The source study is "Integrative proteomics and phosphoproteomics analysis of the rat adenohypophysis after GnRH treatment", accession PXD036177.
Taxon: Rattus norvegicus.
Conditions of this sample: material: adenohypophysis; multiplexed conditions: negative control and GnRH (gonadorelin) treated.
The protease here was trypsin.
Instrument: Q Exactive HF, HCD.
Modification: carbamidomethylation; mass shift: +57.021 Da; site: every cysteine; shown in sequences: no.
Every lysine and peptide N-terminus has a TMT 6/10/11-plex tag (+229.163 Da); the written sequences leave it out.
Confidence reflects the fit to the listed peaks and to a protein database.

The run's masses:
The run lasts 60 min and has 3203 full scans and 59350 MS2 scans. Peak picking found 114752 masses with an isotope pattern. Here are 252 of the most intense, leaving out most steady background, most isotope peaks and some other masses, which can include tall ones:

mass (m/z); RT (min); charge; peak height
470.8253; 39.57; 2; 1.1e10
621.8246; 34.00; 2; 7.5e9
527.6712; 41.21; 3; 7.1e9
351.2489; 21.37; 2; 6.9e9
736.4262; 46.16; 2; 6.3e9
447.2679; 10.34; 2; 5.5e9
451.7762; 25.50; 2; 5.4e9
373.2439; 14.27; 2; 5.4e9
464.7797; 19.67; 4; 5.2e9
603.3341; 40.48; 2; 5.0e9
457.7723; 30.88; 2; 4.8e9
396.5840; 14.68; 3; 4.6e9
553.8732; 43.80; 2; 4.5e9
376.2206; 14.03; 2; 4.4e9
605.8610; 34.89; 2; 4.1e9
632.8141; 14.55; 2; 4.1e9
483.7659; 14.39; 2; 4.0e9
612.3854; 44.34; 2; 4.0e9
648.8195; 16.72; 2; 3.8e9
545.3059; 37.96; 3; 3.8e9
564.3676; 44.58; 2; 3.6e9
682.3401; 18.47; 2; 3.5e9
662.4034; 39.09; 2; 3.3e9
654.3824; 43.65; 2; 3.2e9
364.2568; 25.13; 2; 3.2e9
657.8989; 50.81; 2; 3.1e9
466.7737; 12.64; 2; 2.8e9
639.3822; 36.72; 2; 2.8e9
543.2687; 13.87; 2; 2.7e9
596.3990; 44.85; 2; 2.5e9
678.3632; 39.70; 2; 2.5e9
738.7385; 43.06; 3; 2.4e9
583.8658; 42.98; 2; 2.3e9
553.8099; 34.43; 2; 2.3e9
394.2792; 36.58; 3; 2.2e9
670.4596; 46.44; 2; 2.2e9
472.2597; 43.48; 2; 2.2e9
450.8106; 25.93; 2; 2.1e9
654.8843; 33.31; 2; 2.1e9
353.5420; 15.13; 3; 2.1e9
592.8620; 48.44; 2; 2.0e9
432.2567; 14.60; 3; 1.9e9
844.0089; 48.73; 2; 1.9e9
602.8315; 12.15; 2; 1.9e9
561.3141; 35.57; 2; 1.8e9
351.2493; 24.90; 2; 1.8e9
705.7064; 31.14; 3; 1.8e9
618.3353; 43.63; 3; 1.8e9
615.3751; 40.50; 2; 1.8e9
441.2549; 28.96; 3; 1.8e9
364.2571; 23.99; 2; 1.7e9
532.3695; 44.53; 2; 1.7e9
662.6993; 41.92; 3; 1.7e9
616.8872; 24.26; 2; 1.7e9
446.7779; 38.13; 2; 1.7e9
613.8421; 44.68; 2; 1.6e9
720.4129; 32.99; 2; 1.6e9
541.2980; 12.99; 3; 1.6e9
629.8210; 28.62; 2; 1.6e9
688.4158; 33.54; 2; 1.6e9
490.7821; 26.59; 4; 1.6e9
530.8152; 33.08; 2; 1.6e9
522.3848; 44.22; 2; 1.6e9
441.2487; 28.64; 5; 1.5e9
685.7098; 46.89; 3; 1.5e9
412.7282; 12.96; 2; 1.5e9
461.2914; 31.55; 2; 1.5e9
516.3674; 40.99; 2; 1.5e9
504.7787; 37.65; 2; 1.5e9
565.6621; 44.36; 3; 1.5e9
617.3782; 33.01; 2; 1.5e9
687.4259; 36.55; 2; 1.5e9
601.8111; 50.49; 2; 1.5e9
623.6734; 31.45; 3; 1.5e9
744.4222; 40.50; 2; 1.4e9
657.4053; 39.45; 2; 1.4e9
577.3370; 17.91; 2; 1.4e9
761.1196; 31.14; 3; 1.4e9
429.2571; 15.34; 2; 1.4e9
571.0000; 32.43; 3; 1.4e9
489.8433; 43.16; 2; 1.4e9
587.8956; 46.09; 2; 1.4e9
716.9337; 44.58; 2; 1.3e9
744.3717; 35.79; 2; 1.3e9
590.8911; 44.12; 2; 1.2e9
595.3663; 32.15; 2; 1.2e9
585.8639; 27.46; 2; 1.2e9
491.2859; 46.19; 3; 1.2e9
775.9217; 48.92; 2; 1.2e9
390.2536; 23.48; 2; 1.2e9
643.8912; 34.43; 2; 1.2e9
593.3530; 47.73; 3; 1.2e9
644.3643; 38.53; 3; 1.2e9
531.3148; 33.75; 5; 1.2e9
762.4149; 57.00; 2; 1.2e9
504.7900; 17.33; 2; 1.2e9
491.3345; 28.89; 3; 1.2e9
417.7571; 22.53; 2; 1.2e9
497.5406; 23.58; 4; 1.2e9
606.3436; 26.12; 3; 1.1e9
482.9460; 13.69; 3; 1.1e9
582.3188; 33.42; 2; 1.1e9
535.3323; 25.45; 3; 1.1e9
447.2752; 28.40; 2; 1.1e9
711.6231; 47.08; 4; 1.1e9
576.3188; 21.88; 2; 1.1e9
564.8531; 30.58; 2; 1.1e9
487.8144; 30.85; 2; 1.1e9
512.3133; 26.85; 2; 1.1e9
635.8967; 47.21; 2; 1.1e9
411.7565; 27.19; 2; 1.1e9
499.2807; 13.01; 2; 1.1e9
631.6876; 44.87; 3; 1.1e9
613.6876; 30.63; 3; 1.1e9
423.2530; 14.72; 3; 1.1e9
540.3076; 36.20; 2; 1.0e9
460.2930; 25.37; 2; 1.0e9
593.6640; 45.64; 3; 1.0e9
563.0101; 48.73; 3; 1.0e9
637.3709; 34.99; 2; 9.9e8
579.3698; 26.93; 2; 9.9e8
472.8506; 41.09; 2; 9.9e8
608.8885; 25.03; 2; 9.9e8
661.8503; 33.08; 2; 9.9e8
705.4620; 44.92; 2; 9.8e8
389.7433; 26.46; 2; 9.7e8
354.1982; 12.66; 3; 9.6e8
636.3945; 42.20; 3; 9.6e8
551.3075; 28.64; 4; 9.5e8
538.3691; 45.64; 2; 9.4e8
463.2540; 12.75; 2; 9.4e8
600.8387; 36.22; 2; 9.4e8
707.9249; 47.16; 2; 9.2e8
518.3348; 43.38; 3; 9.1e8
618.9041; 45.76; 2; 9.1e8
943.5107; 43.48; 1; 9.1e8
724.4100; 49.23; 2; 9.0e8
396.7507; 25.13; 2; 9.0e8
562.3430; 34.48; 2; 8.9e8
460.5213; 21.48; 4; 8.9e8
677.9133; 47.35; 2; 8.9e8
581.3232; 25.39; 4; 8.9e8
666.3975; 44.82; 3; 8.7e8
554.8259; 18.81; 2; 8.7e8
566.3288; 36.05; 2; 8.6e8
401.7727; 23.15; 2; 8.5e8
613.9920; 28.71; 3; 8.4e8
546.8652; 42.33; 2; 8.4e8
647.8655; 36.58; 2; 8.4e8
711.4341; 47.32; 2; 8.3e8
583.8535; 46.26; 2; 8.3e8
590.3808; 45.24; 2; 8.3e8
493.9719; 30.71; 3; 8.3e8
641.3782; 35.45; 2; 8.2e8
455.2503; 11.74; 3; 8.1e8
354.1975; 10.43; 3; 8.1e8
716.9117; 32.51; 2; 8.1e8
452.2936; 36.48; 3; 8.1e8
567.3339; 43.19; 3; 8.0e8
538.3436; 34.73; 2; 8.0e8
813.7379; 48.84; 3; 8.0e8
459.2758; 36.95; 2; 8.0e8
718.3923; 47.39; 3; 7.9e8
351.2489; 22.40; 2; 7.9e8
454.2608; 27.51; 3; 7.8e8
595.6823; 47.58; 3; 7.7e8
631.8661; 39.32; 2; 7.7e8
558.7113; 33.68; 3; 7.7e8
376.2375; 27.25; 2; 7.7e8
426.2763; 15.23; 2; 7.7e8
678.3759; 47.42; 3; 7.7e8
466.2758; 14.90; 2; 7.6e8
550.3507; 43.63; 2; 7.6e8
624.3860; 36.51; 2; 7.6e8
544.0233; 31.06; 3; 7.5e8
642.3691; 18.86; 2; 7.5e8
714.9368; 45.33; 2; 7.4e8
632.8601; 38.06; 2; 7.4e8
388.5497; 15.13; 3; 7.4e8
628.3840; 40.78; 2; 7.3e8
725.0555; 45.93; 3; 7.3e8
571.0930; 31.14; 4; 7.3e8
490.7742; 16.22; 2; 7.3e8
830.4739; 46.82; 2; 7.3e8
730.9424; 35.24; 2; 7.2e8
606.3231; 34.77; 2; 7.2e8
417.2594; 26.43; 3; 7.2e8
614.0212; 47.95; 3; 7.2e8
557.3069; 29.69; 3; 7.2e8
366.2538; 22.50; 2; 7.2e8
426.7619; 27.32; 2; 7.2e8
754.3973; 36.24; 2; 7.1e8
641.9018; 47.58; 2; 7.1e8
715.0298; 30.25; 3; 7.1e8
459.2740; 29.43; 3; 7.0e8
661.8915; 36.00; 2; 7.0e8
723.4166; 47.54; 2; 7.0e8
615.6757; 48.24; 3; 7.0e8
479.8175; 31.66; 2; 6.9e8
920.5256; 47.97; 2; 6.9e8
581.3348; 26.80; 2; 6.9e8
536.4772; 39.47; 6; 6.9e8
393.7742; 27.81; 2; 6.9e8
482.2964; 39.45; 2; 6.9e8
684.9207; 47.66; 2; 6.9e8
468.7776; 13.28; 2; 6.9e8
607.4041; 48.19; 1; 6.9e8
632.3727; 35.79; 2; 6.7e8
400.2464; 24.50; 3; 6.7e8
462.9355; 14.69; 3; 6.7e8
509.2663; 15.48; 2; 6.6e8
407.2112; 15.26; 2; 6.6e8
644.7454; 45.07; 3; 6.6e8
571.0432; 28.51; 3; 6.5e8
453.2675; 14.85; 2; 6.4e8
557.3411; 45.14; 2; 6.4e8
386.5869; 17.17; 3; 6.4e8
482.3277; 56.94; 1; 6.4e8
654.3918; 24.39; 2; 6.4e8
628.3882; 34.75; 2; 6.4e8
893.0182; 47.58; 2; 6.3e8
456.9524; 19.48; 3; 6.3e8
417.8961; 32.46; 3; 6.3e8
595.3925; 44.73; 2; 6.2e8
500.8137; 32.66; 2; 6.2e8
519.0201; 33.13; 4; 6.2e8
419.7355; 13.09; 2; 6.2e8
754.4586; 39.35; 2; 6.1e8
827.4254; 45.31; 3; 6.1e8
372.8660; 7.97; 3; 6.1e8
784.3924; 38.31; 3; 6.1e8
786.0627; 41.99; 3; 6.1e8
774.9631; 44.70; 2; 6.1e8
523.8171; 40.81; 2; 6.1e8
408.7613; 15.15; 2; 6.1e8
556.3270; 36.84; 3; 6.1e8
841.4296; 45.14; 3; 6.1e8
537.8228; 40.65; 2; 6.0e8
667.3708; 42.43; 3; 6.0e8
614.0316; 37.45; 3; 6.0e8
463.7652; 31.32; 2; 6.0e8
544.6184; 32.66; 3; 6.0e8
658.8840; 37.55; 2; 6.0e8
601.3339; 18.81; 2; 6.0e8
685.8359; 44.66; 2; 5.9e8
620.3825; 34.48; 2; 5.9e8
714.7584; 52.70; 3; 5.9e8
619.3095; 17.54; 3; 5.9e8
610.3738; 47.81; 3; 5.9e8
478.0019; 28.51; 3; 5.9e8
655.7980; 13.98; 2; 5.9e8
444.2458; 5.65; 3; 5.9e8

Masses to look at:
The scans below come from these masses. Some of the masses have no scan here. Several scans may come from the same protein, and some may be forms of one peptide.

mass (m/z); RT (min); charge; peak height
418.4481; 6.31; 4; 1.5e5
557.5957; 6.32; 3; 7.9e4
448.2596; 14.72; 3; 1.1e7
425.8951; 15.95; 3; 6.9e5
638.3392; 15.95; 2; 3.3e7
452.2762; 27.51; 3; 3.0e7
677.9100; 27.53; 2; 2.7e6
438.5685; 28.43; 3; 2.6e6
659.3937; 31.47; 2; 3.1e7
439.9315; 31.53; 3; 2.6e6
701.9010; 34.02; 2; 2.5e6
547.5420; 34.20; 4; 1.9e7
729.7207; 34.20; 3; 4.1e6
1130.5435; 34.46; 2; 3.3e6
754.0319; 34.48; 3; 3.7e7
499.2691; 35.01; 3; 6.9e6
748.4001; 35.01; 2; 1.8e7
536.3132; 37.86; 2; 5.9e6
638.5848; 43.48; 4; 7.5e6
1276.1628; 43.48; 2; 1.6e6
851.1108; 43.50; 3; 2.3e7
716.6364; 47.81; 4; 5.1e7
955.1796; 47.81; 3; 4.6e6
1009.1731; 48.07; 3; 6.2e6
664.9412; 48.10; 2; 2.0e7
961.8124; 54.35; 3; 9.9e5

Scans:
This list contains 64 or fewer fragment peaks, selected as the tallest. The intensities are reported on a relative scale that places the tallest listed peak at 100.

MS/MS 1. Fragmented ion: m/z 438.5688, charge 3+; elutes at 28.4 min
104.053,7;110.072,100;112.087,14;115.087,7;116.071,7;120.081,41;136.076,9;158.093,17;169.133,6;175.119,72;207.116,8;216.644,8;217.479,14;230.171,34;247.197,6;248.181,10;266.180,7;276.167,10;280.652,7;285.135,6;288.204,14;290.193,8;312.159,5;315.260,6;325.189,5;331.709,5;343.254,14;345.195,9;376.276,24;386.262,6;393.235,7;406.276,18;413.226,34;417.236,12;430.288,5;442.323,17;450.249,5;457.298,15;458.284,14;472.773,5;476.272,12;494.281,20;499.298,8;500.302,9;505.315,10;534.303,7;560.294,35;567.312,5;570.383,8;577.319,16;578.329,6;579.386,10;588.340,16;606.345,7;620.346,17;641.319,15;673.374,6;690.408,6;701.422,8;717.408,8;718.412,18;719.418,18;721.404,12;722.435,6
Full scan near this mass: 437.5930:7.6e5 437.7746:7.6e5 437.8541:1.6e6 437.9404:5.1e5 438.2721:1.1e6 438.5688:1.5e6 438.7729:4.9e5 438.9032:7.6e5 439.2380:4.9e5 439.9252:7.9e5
Peak assignments:
y1 +R	175.12
y2 +T	276.17
y3 +H	413.23
y3^2	207.12
y4 +F	560.29
y4^2	280.65
y5 +I	673.37
b1 +Y	393.24
b2 +T	494.28
b3 +M(+15.99)	641.32
y1-NH3	158.09
b2-H2O	476.27
b3-CH4SO	577.32
b4-CH4SO	690.41
precursor-CH4SO^3	417.24
int FH	285.14
immonium M	104.05
immonium H	110.07
immonium R-NH3	112.09
immonium F	120.08
immonium Y	136.08
intact tag	230.17
Matches:
* YTM(+15.99)IFHTR	secure, 99%
Protein: Beta-1,4-galactosyltransferase 4 (B4galt4, Q66HH1)

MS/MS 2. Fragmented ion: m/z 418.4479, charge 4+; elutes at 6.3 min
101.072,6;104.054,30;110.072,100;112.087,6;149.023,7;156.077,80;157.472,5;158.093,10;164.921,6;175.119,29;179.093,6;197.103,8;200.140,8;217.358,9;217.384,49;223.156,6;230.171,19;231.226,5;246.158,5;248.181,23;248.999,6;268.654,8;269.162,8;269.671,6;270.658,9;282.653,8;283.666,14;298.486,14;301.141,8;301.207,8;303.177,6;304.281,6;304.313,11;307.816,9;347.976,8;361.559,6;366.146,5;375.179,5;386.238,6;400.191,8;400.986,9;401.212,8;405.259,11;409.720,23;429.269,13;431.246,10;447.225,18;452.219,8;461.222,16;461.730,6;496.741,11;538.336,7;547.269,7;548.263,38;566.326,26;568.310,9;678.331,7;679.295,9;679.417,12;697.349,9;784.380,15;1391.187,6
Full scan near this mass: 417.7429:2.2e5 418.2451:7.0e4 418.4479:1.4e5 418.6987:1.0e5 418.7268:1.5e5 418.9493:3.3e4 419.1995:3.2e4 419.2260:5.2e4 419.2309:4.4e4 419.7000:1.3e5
Peak assignments:
y1 +R	175.12
y2 +Q	303.18
y4 +MN	548.26
y5 +M	679.30
b2 +NS	431.25
b3 +H	568.31
b4 +E	697.35
b5 +S	784.38
b6^2 +H	461.22
b6^3	307.82
b7^2 +A	496.74
b8^3 +M	375.18
y1-NH3	158.09
y3-NH3	400.19
b6-H2O^2	452.22
immonium Q	101.07
immonium M	104.05
immonium H	110.07
immonium R-NH3	112.09
intact tag	230.17
Matches:
* NSHESHAMMNQR	secure, 99%
Protein: Rho guanine nucleotide exchange factor 10 (Arhgef10, A6IWD5)

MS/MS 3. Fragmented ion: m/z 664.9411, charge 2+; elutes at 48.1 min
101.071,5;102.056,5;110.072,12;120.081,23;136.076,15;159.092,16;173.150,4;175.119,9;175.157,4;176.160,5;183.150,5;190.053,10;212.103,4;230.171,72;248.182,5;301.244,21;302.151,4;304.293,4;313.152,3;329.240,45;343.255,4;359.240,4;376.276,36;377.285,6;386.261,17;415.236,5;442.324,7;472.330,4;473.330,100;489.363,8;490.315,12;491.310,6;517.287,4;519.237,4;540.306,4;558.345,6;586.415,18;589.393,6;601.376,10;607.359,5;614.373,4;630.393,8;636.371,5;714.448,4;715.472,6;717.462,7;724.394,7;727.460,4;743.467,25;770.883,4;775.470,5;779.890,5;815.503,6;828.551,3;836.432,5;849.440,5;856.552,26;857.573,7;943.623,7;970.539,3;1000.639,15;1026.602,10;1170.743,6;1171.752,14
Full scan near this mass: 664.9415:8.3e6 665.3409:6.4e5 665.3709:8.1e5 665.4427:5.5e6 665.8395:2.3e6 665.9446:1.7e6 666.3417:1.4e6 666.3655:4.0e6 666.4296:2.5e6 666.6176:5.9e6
Peak assignments:
y1 +K	376.28
y2 +P	473.33
y3 +I	586.42
y6 +PFI	943.62
y7 +G	1000.64
b1 +V	329.24
b2 +G	386.26
b5 +PFI	743.47
b6 +I	856.55
a1	301.24
a5	715.47
a6	828.55
int GPF	302.15
int GPFI	415.24
immonium F	120.08
intact tag	230.17
Matches:
* VGPFIIPK	secure, 99%
Protein: Cytochrome P450 20A1 (Cyp20a1, Q6P7D4)

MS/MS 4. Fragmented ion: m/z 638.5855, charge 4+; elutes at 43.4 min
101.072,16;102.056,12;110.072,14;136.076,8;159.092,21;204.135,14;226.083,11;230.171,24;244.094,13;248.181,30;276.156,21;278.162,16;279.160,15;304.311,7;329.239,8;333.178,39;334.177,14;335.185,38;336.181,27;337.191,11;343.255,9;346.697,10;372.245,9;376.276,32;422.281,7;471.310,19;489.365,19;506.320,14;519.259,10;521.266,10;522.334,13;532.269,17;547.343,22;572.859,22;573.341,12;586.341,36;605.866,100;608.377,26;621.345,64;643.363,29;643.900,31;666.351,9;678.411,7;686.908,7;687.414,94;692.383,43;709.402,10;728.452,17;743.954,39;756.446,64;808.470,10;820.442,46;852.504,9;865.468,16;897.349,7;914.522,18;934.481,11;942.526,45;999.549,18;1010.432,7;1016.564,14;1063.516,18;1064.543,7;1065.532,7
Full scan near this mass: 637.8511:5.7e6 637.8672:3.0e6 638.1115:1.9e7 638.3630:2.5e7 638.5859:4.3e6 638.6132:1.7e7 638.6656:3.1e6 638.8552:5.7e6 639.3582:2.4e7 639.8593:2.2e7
Peak assignments:
y1 +K	376.28
y2 +L	489.37
y6^2	422.28
y10^2	643.36
b1 +L	343.26
b2 +Y	506.32
b3 +C	666.35
b7	1065.53
y17-H2O^2	934.48
immonium Q	101.07
immonium E	102.06
immonium Y	136.08
intact tag	230.17
Matches:
* LYCAQAEGGSEEPSPSGILK	probable, 90%
Protein: Band 3 anion transport protein (Slc4a1, P23562)

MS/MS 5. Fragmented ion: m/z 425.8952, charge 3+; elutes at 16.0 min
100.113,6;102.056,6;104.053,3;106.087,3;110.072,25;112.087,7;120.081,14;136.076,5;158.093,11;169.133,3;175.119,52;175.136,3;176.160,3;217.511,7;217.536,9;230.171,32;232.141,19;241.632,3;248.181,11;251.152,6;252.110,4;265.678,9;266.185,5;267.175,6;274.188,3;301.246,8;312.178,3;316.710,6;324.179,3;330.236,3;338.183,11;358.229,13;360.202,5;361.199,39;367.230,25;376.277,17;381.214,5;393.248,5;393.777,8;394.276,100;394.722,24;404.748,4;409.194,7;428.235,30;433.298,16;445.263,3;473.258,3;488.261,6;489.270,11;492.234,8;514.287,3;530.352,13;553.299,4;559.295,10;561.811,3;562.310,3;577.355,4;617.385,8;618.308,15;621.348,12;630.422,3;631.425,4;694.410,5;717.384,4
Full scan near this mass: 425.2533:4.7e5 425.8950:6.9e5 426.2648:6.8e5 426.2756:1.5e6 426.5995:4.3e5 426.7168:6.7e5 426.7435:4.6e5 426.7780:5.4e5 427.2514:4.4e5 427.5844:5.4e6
Peak assignments:
y1 +R	175.12
y3 +AN	360.20
y4 +Q	488.26
y5 +A	559.30
b1 +Q	358.23
b2 +M	489.27
b3 +E	618.31
b4 +V	717.38
y1-NH3	158.09
a1	330.24
immonium E	102.06
immonium M	104.05
immonium R-NH3	112.09
intact tag	230.17
Matches:
* QMEVAQANR	secure, 99%
Protein: Dynactin subunit 1 (Dctn1, P28023)

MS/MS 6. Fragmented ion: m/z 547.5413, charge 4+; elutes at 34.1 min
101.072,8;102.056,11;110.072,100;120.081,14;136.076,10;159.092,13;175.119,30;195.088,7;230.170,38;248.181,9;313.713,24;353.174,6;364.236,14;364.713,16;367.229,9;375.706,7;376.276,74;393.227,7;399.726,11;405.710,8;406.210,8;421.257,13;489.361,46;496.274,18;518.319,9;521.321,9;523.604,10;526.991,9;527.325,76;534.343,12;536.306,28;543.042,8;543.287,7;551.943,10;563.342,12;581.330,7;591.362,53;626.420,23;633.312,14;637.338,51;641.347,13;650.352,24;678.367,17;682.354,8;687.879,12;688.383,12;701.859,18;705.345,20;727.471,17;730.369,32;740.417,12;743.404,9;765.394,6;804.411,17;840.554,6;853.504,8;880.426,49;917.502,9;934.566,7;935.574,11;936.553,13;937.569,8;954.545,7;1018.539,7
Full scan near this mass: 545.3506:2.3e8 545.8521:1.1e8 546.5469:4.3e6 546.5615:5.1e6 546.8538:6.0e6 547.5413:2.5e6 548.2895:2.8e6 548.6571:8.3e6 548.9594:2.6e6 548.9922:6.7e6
Peak assignments:
y1 +R	175.12
y3 +FV	421.26
y4 +I	534.34
y5 +G	591.36
y6^2 +H	364.71
y7^2 +G	393.23
b6^2	637.34
b7^2 +E	701.86
b8^2 +G	730.37
b10^3 +HG	551.94
precursor-H2O^4	543.04
precursor-NH3^4	543.29
immonium E	102.06
immonium H	110.07
immonium F	120.08
immonium Y	136.08
intact tag	230.17
Matches:
* KYFTCDEGHGIFVR	secure, 99%
Protein: Dynactin subunit 1 (Dctn1, P28023)
Probably mixed in: YGLDSDLNCK [z=3] - y1 376.28, y2 536.31, b3 563.34, y3 650.35, b4 678.37, b6 880.43

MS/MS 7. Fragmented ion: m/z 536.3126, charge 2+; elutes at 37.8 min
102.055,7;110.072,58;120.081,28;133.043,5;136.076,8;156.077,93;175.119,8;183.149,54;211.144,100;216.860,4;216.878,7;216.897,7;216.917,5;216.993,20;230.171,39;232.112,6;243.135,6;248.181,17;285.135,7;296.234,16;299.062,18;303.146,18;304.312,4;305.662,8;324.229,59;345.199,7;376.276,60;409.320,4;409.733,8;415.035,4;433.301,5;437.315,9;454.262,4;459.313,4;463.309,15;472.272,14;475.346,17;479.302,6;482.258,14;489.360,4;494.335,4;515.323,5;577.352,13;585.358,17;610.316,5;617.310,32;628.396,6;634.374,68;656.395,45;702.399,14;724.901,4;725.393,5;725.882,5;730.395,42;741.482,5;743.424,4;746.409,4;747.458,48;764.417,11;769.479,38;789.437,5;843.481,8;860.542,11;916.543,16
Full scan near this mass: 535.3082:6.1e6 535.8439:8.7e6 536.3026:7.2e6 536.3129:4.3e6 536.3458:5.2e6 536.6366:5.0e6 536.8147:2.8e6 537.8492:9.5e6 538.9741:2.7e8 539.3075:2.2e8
Peak assignments:
y1 +H	156.08
y2 +F	303.15
b2 +NQ	472.27
b3 +L	585.36
b4 +A	656.40
b5 +L	769.48
b6 +F	916.54
y2-H2O	285.14
b2-H2O	454.26
a4	628.40
a5	741.48
immonium H	110.07
immonium F	120.08
intact tag	230.17
Matches:
* NQLALFH	probable, 95%
Protein: ADP-ribosylation factor interacting protein 1, isoform CRA_b (Arfip1, A6J5X0)

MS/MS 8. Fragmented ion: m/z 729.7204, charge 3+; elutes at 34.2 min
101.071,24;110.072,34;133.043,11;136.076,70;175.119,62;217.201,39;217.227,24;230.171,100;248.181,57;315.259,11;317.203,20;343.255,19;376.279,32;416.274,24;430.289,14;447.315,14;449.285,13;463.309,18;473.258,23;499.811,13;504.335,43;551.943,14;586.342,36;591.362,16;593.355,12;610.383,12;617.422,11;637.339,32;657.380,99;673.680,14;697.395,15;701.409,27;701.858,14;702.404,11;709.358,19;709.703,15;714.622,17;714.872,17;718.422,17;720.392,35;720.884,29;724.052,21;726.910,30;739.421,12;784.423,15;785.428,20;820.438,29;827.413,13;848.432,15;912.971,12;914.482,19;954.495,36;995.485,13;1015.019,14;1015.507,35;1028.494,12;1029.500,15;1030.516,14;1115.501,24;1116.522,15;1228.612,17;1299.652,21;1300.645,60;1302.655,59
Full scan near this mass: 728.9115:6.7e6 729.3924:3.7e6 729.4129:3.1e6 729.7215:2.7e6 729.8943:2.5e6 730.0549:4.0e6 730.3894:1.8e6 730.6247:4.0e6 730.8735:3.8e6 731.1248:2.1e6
Same neutral mass as scan 6, at another charge and at about the same time. Recurring here: that scan's b6^2, b7^2, y1 and y5.
Peak assignments:
y1 +R	175.12
y5	591.36
y7 +GH	785.43
y8 +E	914.48
y9 +D	1029.50
b3^2 +KYF	449.29
b4^2 +T	499.81
b6^2 +CD	637.34
b7^2 +E	701.86
b10^2 +GHG	827.41
precursor-NH3^3	724.05
immonium H	110.07
immonium C(cam)	133.04
immonium Y	136.08
intact tag	230.17
Matches:
* KYFTCDEGHGIFVR	secure, 99%
Protein: Dynactin subunit 1 (Dctn1, P28023)

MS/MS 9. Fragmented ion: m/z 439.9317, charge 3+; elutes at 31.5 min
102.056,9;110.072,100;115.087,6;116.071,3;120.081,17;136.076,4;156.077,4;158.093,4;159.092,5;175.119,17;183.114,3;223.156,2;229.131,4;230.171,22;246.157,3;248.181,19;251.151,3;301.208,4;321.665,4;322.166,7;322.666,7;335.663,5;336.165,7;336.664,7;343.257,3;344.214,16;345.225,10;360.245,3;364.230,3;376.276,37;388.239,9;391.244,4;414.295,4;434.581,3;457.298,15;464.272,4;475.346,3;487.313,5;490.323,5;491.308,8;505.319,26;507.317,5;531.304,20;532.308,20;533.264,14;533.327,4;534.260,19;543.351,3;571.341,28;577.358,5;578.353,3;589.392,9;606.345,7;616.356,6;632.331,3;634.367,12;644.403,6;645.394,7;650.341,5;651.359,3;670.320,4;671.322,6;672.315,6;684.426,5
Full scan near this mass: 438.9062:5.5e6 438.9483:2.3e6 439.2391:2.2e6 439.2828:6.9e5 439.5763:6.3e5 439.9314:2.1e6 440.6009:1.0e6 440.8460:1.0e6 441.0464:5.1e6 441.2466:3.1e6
Peak assignments:
y1 +K	376.28
y2 +E	505.32
y3 +E	634.37
b1 +N	344.21
b2 +L	457.30
b3 +N	571.34
b4 +L	684.43
y2-H2O	487.31
y3-H2O	616.36
a3	543.35
immonium E	102.06
intact tag	230.17
Matches:
* NLNLEEK	secure, 99%
Protein: Dynactin subunit 1 (Dctn1, P28023)
Probably mixed in: MGDHLWVAR [z=3] - y1 175.12, y2 246.16, y3 345.23, y4 531.30, b3 533.26, b4 670.32

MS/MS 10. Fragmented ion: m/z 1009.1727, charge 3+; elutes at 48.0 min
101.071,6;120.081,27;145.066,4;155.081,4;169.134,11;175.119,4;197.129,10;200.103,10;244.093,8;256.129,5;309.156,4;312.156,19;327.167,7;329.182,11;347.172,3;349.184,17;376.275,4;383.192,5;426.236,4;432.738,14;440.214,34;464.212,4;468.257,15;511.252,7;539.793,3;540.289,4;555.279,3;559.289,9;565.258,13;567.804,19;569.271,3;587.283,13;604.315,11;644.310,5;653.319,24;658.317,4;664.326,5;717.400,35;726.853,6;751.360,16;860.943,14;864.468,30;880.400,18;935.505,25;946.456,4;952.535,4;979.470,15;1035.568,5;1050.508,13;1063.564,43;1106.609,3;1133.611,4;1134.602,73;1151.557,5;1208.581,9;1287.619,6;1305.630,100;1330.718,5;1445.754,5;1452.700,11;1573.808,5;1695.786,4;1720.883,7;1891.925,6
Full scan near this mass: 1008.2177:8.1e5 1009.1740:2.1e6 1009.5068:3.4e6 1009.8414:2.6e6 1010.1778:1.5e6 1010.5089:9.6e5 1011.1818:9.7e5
Peak assignments:
y1 +R	175.12
y3 +SS	349.18
y4 +D	464.21
y5 +T	565.26
y6 +V	664.33
y7 +S	751.36
y8 +E	880.40
y9 +V	979.47
y10 +A	1050.51
y11 +T	1151.56
y12 +G	1208.58
y13 +P	1305.63
y13^2	653.32
y14 +F	1452.70
y14^2	726.85
y16 +DQ	1695.79
y18^2 +PV	946.46
b4	604.32
b5 +L	717.40
b6 +F	864.47
b7 +A	935.51
b8 +Q	1063.56
b9 +A	1134.60
b11 +PV	1330.72
b12 +D	1445.75
b13 +Q	1573.81
b14 +F	1720.88
y13-H2O	1287.62
y13-H2O^2	644.31
a8	1035.57
a9	1106.61
int PG	155.08
int PV-CO	169.13
int PV	197.13
int AQ	200.10
int DQ	244.09
int PGT	256.13
int PVD	312.16
int PGTA	327.17
int GTAV	329.18
int FAQ	347.17
int APVD	383.19
int PGTAV	426.24
int PVDQ	440.21
int PGTAVE	555.28
int PVDQF	587.28
immonium Q	101.07
immonium F	120.08
Matches:
* TSGELFAQAPVDQFPGTAVESVTDSSR	secure, 99%
Protein: Adaptin ear-binding coat-associated protein 2 (Necap2, Q6P756)

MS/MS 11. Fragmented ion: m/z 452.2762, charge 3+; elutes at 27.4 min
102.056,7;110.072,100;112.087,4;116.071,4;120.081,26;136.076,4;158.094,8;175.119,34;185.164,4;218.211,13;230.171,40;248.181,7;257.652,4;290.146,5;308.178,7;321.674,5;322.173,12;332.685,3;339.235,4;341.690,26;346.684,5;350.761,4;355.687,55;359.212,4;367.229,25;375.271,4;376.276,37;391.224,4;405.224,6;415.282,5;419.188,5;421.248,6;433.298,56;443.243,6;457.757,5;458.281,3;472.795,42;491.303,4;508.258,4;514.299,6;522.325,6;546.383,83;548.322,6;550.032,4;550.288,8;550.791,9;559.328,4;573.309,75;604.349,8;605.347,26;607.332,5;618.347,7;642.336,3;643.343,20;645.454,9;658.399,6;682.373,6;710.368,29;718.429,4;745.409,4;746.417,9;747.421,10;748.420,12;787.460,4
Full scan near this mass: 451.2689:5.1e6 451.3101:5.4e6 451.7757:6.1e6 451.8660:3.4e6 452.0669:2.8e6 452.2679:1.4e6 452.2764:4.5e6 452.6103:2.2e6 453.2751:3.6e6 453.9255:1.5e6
Peak assignments:
y1 +K	376.28
y2 +G	433.30
y3 +L	546.38
y4 +V	645.45
b1 +E	359.21
b2 +V	458.28
b3 +D	573.31
b4 +H	710.37
b4^2	355.69
b5^2 +V	405.22
b4-H2O^2	346.68
a4	682.37
immonium E	102.06
immonium H	110.07
intact tag	230.17
Matches:
* EVDHVLGK	secure, 99%
Protein: Cytochrome P450 20A1 (Cyp20a1, Q6P7D4)

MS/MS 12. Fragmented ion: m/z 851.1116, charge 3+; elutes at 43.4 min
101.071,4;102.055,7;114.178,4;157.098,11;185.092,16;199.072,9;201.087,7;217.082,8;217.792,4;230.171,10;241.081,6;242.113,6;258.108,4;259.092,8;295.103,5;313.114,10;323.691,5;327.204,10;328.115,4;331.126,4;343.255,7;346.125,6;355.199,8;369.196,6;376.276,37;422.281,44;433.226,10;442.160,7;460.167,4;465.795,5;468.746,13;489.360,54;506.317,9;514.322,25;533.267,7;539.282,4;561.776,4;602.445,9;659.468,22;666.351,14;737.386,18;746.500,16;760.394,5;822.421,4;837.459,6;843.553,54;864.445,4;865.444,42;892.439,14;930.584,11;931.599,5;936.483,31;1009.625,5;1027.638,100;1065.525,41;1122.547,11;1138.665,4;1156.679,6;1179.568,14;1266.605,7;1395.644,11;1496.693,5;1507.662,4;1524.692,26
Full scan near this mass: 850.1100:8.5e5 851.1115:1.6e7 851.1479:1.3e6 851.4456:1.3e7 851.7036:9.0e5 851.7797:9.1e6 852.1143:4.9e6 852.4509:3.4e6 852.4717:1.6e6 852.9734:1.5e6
The same neutral mass as scan 4, at another charge and at about the same time. Shared peaks include that scan's b1, b2, b3, b7, y1, y2 and y6^2.
Peak assignments:
y1 +K	376.28
y2 +L	489.36
y3 +I	602.45
y4 +G	659.47
y5 +S	746.50
y6 +P	843.55
y6^2	422.28
y7 +S	930.58
y7^2	465.80
y8 +P	1027.64
y8^2	514.32
y9 +E	1156.68
b1 +L	343.26
b2 +Y	506.32
b3 +C	666.35
b4 +A	737.39
b5 +Q	865.44
b6 +A	936.48
b7 +E	1065.53
b8 +G	1122.55
b9 +G	1179.57
b10 +S	1266.61
b11 +E	1395.64
b12 +E	1524.69
y8-H2O	1009.63
y9-H2O	1138.67
b12-NH3	1507.66
a12	1496.69
int PS-CO	157.10
int PS	185.09
int SE-H2O	199.07
int AE	201.09
int SE	217.08
int EE-H2O	241.08
int PSG	242.11
int AEG	258.11
int EE	259.09
int SEE-H2O	328.12
int EGGS	331.13
int SEE	346.13
int PSGI	355.20
int PSPSGI	539.28
immonium Q	101.07
immonium E	102.06
intact tag	230.17
Matches:
* LYCAQAEGGSEEPSPSGILK	secure, 99%
Protein: Band 3 anion transport protein (Slc4a1, P23562)

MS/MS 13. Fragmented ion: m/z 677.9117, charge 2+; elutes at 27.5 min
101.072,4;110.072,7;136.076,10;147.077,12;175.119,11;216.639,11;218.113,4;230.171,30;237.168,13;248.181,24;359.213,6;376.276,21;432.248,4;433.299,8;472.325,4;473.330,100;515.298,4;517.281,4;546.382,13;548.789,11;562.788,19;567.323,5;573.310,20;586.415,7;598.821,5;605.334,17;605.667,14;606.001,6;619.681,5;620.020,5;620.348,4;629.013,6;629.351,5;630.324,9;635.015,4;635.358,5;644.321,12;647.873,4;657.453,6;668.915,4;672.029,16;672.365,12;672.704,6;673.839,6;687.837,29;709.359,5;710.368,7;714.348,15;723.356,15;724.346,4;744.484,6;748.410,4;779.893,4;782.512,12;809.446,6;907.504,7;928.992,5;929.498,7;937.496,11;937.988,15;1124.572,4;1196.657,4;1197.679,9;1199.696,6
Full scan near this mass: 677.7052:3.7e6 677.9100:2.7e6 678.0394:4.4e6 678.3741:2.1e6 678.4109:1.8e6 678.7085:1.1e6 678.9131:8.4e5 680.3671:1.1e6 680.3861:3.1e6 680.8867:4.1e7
Same neutral mass as scan 11, at another charge and at about the same time. Recurring here: scan 11's b1, b3, b4, y1, y2 and y3.
Peak assignments:
y1 +K	376.28
y2 +G	433.30
y3 +L	546.38
y5 +HV	782.51
b1 +E	359.21
b3 +VD	573.31
b4 +H	710.37
immonium H	110.07
intact tag	230.17
Matches:
* EVDHVLGK	secure, 99%
Protein: Cytochrome P450 20A1 (Cyp20a1, Q6P7D4)

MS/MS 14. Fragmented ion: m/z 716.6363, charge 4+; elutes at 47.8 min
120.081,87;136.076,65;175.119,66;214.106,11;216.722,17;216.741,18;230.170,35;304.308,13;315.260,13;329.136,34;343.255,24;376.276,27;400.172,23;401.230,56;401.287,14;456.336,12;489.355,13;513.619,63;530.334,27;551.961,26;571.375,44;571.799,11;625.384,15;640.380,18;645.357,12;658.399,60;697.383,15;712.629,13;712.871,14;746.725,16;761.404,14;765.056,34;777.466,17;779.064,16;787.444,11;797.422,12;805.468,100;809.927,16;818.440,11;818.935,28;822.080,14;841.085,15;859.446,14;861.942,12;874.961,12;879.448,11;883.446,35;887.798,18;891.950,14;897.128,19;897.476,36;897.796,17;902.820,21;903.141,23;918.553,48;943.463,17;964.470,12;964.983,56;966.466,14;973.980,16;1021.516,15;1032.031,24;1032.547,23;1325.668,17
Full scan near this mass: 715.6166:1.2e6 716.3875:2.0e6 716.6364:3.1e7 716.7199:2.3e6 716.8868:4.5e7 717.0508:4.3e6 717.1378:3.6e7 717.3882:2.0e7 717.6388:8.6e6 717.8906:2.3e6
Peak assignments:
y1 +R	175.12
y3 +LL	401.29
y4 +E	530.33
y5 +D	645.36
y6^2 +R	401.23
y12^3	513.62
y13^3 +D	551.96
y14^2 +E	891.95
y18^3	765.06
y20^3 +LD	841.09
b1 +L	343.26
b2 +L	456.34
b3 +D	571.38
b4 +S	658.40
b5 +F	805.47
b6 +I	918.55
b9 +YED	1325.67
b15^2	1032.03
b19^3	859.45
b20^3 +L	897.13
y11-NH3^2	697.38
y12-NH3^2	761.40
y13-H2O^2	818.44
y13-NH3^2	818.94
y14-NH3^2	883.45
y15-H2O^2	964.47
y15-NH3^2	964.98
y16-NH3^2	1021.52
b4-H2O	640.38
b5-H2O	787.44
a1	315.26
immonium F	120.08
immonium Y	136.08
intact tag	230.17
Matches:
* LLDSFIYEDQIRPQDRDELLR	secure, 99%
Protein: Band 3 anion transport protein (Slc4a1, P23562)

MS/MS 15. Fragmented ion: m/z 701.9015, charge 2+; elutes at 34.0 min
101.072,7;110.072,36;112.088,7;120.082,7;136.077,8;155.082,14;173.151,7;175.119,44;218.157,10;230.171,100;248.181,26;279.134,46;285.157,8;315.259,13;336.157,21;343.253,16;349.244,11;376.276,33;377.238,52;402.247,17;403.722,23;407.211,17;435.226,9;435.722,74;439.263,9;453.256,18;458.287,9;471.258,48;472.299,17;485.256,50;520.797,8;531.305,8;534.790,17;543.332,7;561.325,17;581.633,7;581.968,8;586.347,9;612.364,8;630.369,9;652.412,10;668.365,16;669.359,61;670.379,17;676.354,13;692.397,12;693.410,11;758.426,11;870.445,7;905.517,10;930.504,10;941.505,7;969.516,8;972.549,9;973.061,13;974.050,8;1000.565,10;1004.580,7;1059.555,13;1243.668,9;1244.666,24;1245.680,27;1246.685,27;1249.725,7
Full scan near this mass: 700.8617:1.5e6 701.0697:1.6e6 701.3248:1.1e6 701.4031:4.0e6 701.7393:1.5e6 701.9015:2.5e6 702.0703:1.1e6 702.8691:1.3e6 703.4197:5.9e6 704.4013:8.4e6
Peak assignments:
y1 +R	175.12
y4 +GVA	402.25
y9	930.50
y10 +E	1059.56
b1 +L	343.25
b2 +E	472.30
b3 +A	543.33
b4 +S	630.37
b5 +Q	758.43
b7 +LE	1000.57
b4-H2O	612.36
a1	315.26
precursor-H2O^2	692.40
immonium Q	101.07
immonium R-NH3	112.09
intact tag	230.17
Matches:
* LEASQLEGVAR selected as M+1	secure, 99%
Protein: Spen family transcriptional repressor (Spen, F1M816)

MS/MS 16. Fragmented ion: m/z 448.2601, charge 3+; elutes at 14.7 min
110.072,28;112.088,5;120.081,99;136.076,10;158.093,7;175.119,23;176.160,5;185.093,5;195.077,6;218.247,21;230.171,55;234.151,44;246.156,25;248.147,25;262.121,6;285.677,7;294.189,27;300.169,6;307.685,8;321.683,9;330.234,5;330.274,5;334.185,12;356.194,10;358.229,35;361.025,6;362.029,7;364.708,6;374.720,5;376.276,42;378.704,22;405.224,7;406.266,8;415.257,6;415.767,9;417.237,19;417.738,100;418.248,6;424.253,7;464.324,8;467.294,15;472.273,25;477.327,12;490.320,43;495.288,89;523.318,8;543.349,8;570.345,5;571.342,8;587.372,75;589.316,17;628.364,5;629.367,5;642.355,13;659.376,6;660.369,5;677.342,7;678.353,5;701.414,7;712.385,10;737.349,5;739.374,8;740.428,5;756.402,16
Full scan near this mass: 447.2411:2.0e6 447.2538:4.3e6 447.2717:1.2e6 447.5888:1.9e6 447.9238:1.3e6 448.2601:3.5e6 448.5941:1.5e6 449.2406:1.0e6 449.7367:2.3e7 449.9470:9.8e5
Peak assignments:
y1 +K	376.28
y2 +N	490.32
y3 +P	587.37
y3^2	294.19
y4 +N	701.41
b1 +Q	358.23
b2 +H	495.29
b2^2	248.15
b3 +F	642.36
b3^2	321.68
b4 +N	756.40
b4^2	378.70
y3-NH3	570.35
y3-NH3^2	285.68
b4-NH3	739.37
a1	330.23
a2	467.29
int FN	262.12
immonium H	110.07
immonium F	120.08
intact tag	230.17
Matches:
* QHFNPNK	secure, 99%
Protein: Cytochrome P450 20A1 (Cyp20a1, Q6P7D4)

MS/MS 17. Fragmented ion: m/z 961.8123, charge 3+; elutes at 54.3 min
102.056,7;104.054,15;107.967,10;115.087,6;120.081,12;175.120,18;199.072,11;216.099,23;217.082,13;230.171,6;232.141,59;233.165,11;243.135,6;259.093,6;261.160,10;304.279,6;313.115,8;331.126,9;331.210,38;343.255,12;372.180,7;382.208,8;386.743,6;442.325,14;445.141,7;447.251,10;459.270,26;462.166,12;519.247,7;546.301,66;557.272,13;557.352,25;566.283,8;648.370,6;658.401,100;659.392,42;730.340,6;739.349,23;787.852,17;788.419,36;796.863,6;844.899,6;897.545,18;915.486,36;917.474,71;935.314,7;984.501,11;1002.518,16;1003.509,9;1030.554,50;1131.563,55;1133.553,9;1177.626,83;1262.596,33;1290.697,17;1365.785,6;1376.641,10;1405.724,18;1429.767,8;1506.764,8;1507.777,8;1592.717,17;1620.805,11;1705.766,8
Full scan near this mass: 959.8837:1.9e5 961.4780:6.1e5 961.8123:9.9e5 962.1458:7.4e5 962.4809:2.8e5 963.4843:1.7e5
Peak assignments:
y1 +R	175.12
y2 +G	232.14
y3 +V	331.21
y4 +Q	459.27
y5 +S	546.30
y6 +I	659.39
y7 +E	788.42
y8 +E	917.47
y9 +L	1030.55
y10 +F	1177.63
y11 +I	1290.70
y12 +D	1405.72
y13 +T	1506.76
y14 +N	1620.81
b1 +I	343.26
b2 +V	442.33
b3 +D	557.35
b4 +T	658.40
b6 +PC	915.49
b7 +S	1002.52
b8 +E	1131.56
b9 +M	1262.60
b10 +N	1376.64
b12 +TD	1592.72
b7-H2O	984.50
int DT-H2O	199.07
int NT	216.10
int DT	217.08
int IF-CO	233.17
int LE	243.14
int EE	259.09
int IF	261.16
int NTD-H2O	313.12
int NTD	331.13
int LEE	372.18
int SEMN	462.17
int FLEE	519.25
immonium E	102.06
immonium M	104.05
immonium F	120.08
intact tag	230.17
y13 13C	1507.78
Matches:
* IVDTPCSEMNTDIFLEEISQVGR selected as M+1	secure, 99%
Protein: Aminopeptidase-like 1 (Npepl1, A0A8I5Y6D5)

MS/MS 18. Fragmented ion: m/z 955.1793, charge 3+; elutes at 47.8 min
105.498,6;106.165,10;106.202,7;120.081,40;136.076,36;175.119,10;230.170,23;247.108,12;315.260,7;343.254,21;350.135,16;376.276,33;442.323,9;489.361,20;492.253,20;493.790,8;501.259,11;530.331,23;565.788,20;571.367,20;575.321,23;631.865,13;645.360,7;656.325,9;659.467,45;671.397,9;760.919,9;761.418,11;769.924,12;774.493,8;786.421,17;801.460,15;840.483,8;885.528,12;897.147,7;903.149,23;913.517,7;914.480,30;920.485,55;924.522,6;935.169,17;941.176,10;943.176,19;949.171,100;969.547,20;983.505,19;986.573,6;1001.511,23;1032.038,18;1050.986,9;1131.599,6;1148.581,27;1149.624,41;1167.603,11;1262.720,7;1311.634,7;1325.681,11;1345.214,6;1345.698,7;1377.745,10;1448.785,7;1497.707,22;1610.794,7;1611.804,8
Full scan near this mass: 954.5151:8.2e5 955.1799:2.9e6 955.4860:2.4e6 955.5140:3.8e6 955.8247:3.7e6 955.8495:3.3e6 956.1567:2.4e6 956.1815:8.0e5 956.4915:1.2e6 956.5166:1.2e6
The same neutral mass as scan 14, in a different charge state and at about the same time. Shared peaks include scan 14's b1, b3, b9, b15^2, y1, y4 and y5.
Peak assignments:
y1 +R	175.12
y4 +ELL	530.33
y5 +D	645.36
y6 +R	801.46
y12^2	769.92
b1 +L	343.25
b3 +LD	571.37
b9	1325.68
b15^2	1032.04
b17^2 +RD	1167.60
b20^2 +ELL	1345.21
y12-H2O^2	760.92
y12-NH3^2	761.42
a1	315.26
precursor-H2O^3	949.17
int DSF	350.14
immonium F	120.08
immonium Y	136.08
intact tag	230.17
Matches:
* LLDSFIYEDQIRPQDRDELLR	probable, 90%
Protein: Band 3 anion transport protein (Slc4a1, P23562)

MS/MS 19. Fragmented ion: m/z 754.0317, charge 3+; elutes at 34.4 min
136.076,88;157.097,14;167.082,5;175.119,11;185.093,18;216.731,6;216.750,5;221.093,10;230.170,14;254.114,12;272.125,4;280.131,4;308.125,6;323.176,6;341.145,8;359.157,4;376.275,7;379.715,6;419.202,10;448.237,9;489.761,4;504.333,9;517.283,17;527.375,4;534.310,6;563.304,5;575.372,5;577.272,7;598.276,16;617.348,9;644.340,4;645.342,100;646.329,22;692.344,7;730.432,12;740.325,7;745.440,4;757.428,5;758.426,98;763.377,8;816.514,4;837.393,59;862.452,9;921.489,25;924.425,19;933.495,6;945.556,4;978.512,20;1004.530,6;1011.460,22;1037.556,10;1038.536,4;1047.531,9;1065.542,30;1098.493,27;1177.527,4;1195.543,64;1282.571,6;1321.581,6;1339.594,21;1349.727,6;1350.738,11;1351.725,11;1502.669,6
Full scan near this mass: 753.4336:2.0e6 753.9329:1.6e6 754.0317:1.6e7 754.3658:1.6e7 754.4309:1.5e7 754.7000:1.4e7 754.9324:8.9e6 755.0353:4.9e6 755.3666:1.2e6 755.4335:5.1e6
Peak assignments:
y1 +R	175.12
y3 +CL	448.24
y4 +E	577.27
y6 +PY	837.39
y6^2	419.20
y7 +S	924.43
y8 +S	1011.46
y9 +S	1098.49
y10 +P	1195.54
y10^2	598.28
y11 +S	1282.57
y12 +G	1339.59
y13 +Y	1502.67
b3 +ASE	517.28
b4 +Q	645.34
b5 +I	758.43
b6 +Y	921.49
b7 +G	978.51
b8 +S	1065.54
y10-H2O	1177.53
y12-H2O	1321.58
b8-H2O	1047.53
a4	617.35
a5	730.43
int SP-CO	157.10
int SP-H2O	167.08
int SP	185.09
int YG	221.09
int SPS-H2O	254.11
int SPS	272.13
int YGS	308.13
int SPSS	359.16
immonium Y	136.08
intact tag	230.17
Matches:
* ASEQIYGSPSSSPYECLR	secure, 99%
Protein: Dynactin subunit 1 (Dctn1, P28023)
Probably mixed in: GFEEAVAAGAK [z=2] - y1 376.28, y3 504.33, b3 563.30, y4 575.37, b4 692.34, y7 816.51, b6 862.45, b7 933.50, y8 945.56, b8 1004.53

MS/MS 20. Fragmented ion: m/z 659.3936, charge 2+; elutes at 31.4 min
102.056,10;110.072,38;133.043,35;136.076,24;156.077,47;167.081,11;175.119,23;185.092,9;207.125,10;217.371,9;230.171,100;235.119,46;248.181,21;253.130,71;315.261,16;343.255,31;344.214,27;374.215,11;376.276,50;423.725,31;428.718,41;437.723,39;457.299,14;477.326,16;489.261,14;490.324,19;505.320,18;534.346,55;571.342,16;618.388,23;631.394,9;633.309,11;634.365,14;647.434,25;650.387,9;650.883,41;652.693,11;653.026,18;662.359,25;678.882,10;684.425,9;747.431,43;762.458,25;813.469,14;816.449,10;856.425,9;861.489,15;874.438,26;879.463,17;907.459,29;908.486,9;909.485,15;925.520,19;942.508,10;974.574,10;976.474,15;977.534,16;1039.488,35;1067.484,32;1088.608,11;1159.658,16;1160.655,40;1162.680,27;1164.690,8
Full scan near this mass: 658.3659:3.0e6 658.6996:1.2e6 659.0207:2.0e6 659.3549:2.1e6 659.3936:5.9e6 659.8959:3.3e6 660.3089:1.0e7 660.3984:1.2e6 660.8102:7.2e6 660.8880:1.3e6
Same neutral mass as scan 9, at another charge and at about the same time. Recurring here: that scan's b1, b2, b3, b4, y1, y2 and y3.
Peak assignments:
y1 +K	376.28
y2 +E	505.32
y3 +E	634.37
y5 +NL	861.49
y6 +L	974.57
b1 +N	344.21
b2 +L	457.30
b3 +N	571.34
b4 +L	684.43
b5 +E	813.47
b6 +E	942.51
precursor-H2O^2	650.39
precursor-NH3^2	650.88
immonium E	102.06
intact tag	230.17
Matches:
* NLNLEEK	secure, 99%
Protein: Dynactin subunit 1 (Dctn1, P28023)

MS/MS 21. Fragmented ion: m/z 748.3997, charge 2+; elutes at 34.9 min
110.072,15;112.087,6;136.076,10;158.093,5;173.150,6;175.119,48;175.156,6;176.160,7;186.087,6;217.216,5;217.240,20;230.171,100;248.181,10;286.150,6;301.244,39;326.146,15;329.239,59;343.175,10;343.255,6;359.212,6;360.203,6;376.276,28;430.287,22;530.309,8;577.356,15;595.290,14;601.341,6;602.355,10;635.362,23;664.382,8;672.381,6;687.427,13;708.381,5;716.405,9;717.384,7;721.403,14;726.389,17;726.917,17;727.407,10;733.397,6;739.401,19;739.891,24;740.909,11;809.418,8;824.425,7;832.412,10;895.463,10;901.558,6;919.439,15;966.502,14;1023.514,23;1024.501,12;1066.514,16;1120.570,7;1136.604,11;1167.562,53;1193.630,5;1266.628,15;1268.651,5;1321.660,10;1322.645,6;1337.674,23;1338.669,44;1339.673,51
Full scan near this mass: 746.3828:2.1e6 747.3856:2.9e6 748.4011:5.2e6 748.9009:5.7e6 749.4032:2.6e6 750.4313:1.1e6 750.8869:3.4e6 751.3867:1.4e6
Peak assignments:
y1 +R	175.12
y3 +GQ	360.20
y5 +GL	530.31
y6 +A	601.34
y7 +A	672.38
y8 +C	832.41
y9 +S	919.44
y10 +F	1066.51
y11 +T	1167.56
b1 +V	329.24
b2 +T	430.29
b3 +F	577.36
b4 +S	664.38
b5 +C	824.43
b6 +A	895.46
b7 +A	966.50
b8 +G	1023.51
b9 +L	1136.60
b10 +G	1193.63
b11 +Q	1321.66
y1-NH3	158.09
y2-NH3	286.15
y3-NH3	343.18
a1	301.24
precursor-H2O^2	739.40
precursor-NH3^2	739.89
int GQ	186.09
immonium R-NH3	112.09
intact tag	230.17
Matches:
* VTFSCAAGLGQR	secure, 99%
Protein: Dynactin subunit 1 (Dctn1, P28023)
Probably mixed in: SYDLTPVDK [z=2] - y1 376.28, y4 687.43, b4 708.38, y6 901.56, b8 1120.57

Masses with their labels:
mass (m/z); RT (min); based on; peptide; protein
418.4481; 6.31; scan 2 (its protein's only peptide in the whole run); NSHESHAMMNQR; Arhgef10 (rests on one peptide)
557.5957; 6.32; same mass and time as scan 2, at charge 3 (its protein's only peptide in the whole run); NSHESHAMMNQR; Arhgef10 (rests on one peptide)
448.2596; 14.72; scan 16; QHFNPNK; Cyp20a1
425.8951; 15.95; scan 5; QMEVAQANR; Dctn1
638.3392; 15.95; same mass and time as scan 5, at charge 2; QMEVAQANR; Dctn1
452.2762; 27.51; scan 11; EVDHVLGK; Cyp20a1
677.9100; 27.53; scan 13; EVDHVLGK; Cyp20a1
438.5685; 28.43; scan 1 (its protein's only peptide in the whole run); YTM(+15.99)IFHTR; B4galt4 (rests on one peptide)
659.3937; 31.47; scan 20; NLNLEEK; Dctn1
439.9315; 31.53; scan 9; NLNLEEK; Dctn1
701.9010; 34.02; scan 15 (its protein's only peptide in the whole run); LEASQLEGVAR selected as M+1; Spen (rests on one peptide)
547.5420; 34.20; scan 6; KYFTCDEGHGIFVR; Dctn1
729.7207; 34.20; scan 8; KYFTCDEGHGIFVR; Dctn1
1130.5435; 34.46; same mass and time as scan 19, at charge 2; ASEQIYGSPSSSPYECLR; Dctn1
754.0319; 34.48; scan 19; ASEQIYGSPSSSPYECLR; Dctn1
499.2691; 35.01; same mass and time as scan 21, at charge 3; VTFSCAAGLGQR; Dctn1
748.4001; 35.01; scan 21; VTFSCAAGLGQR; Dctn1
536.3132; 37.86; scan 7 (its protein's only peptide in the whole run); NQLALFH; Arfip1 (rests on one peptide)
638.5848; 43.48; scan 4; LYCAQAEGGSEEPSPSGILK; Slc4a1
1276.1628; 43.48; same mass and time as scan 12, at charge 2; LYCAQAEGGSEEPSPSGILK; Slc4a1
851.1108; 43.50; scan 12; LYCAQAEGGSEEPSPSGILK; Slc4a1
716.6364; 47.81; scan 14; LLDSFIYEDQIRPQDRDELLR; Slc4a1
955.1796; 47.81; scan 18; LLDSFIYEDQIRPQDRDELLR; Slc4a1
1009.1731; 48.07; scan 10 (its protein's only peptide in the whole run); TSGELFAQAPVDQFPGTAVESVTDSSR; Necap2 (rests on one peptide)
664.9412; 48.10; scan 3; VGPFIIPK; Cyp20a1
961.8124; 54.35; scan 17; IVDTPCSEMNTDIFLEEISQVGR selected as M+1; Npepl1

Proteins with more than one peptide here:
- Scans 3, 11, 13 and 16: 3 peptides of Cytochrome P450 20A1 (Cyp20a1, Q6P7D4). These scans cover residues 89-95, 305-312 and 353-360 of its 462 residues.
- Scans 4, 12, 14 and 18: 2 peptides of Band 3 anion transport protein (Slc4a1, P23562). These scans cover residues 149-169 and 213-232 of its 927 residues.
- Scans 5, 6, 8, 9, 19, 20 and 21: 5 peptides of Dynactin subunit 1 (Dctn1, P28023). These scans cover residues 77-90, 446-452, 574-582, 872-889 and 1250-1261 of its 1280 residues.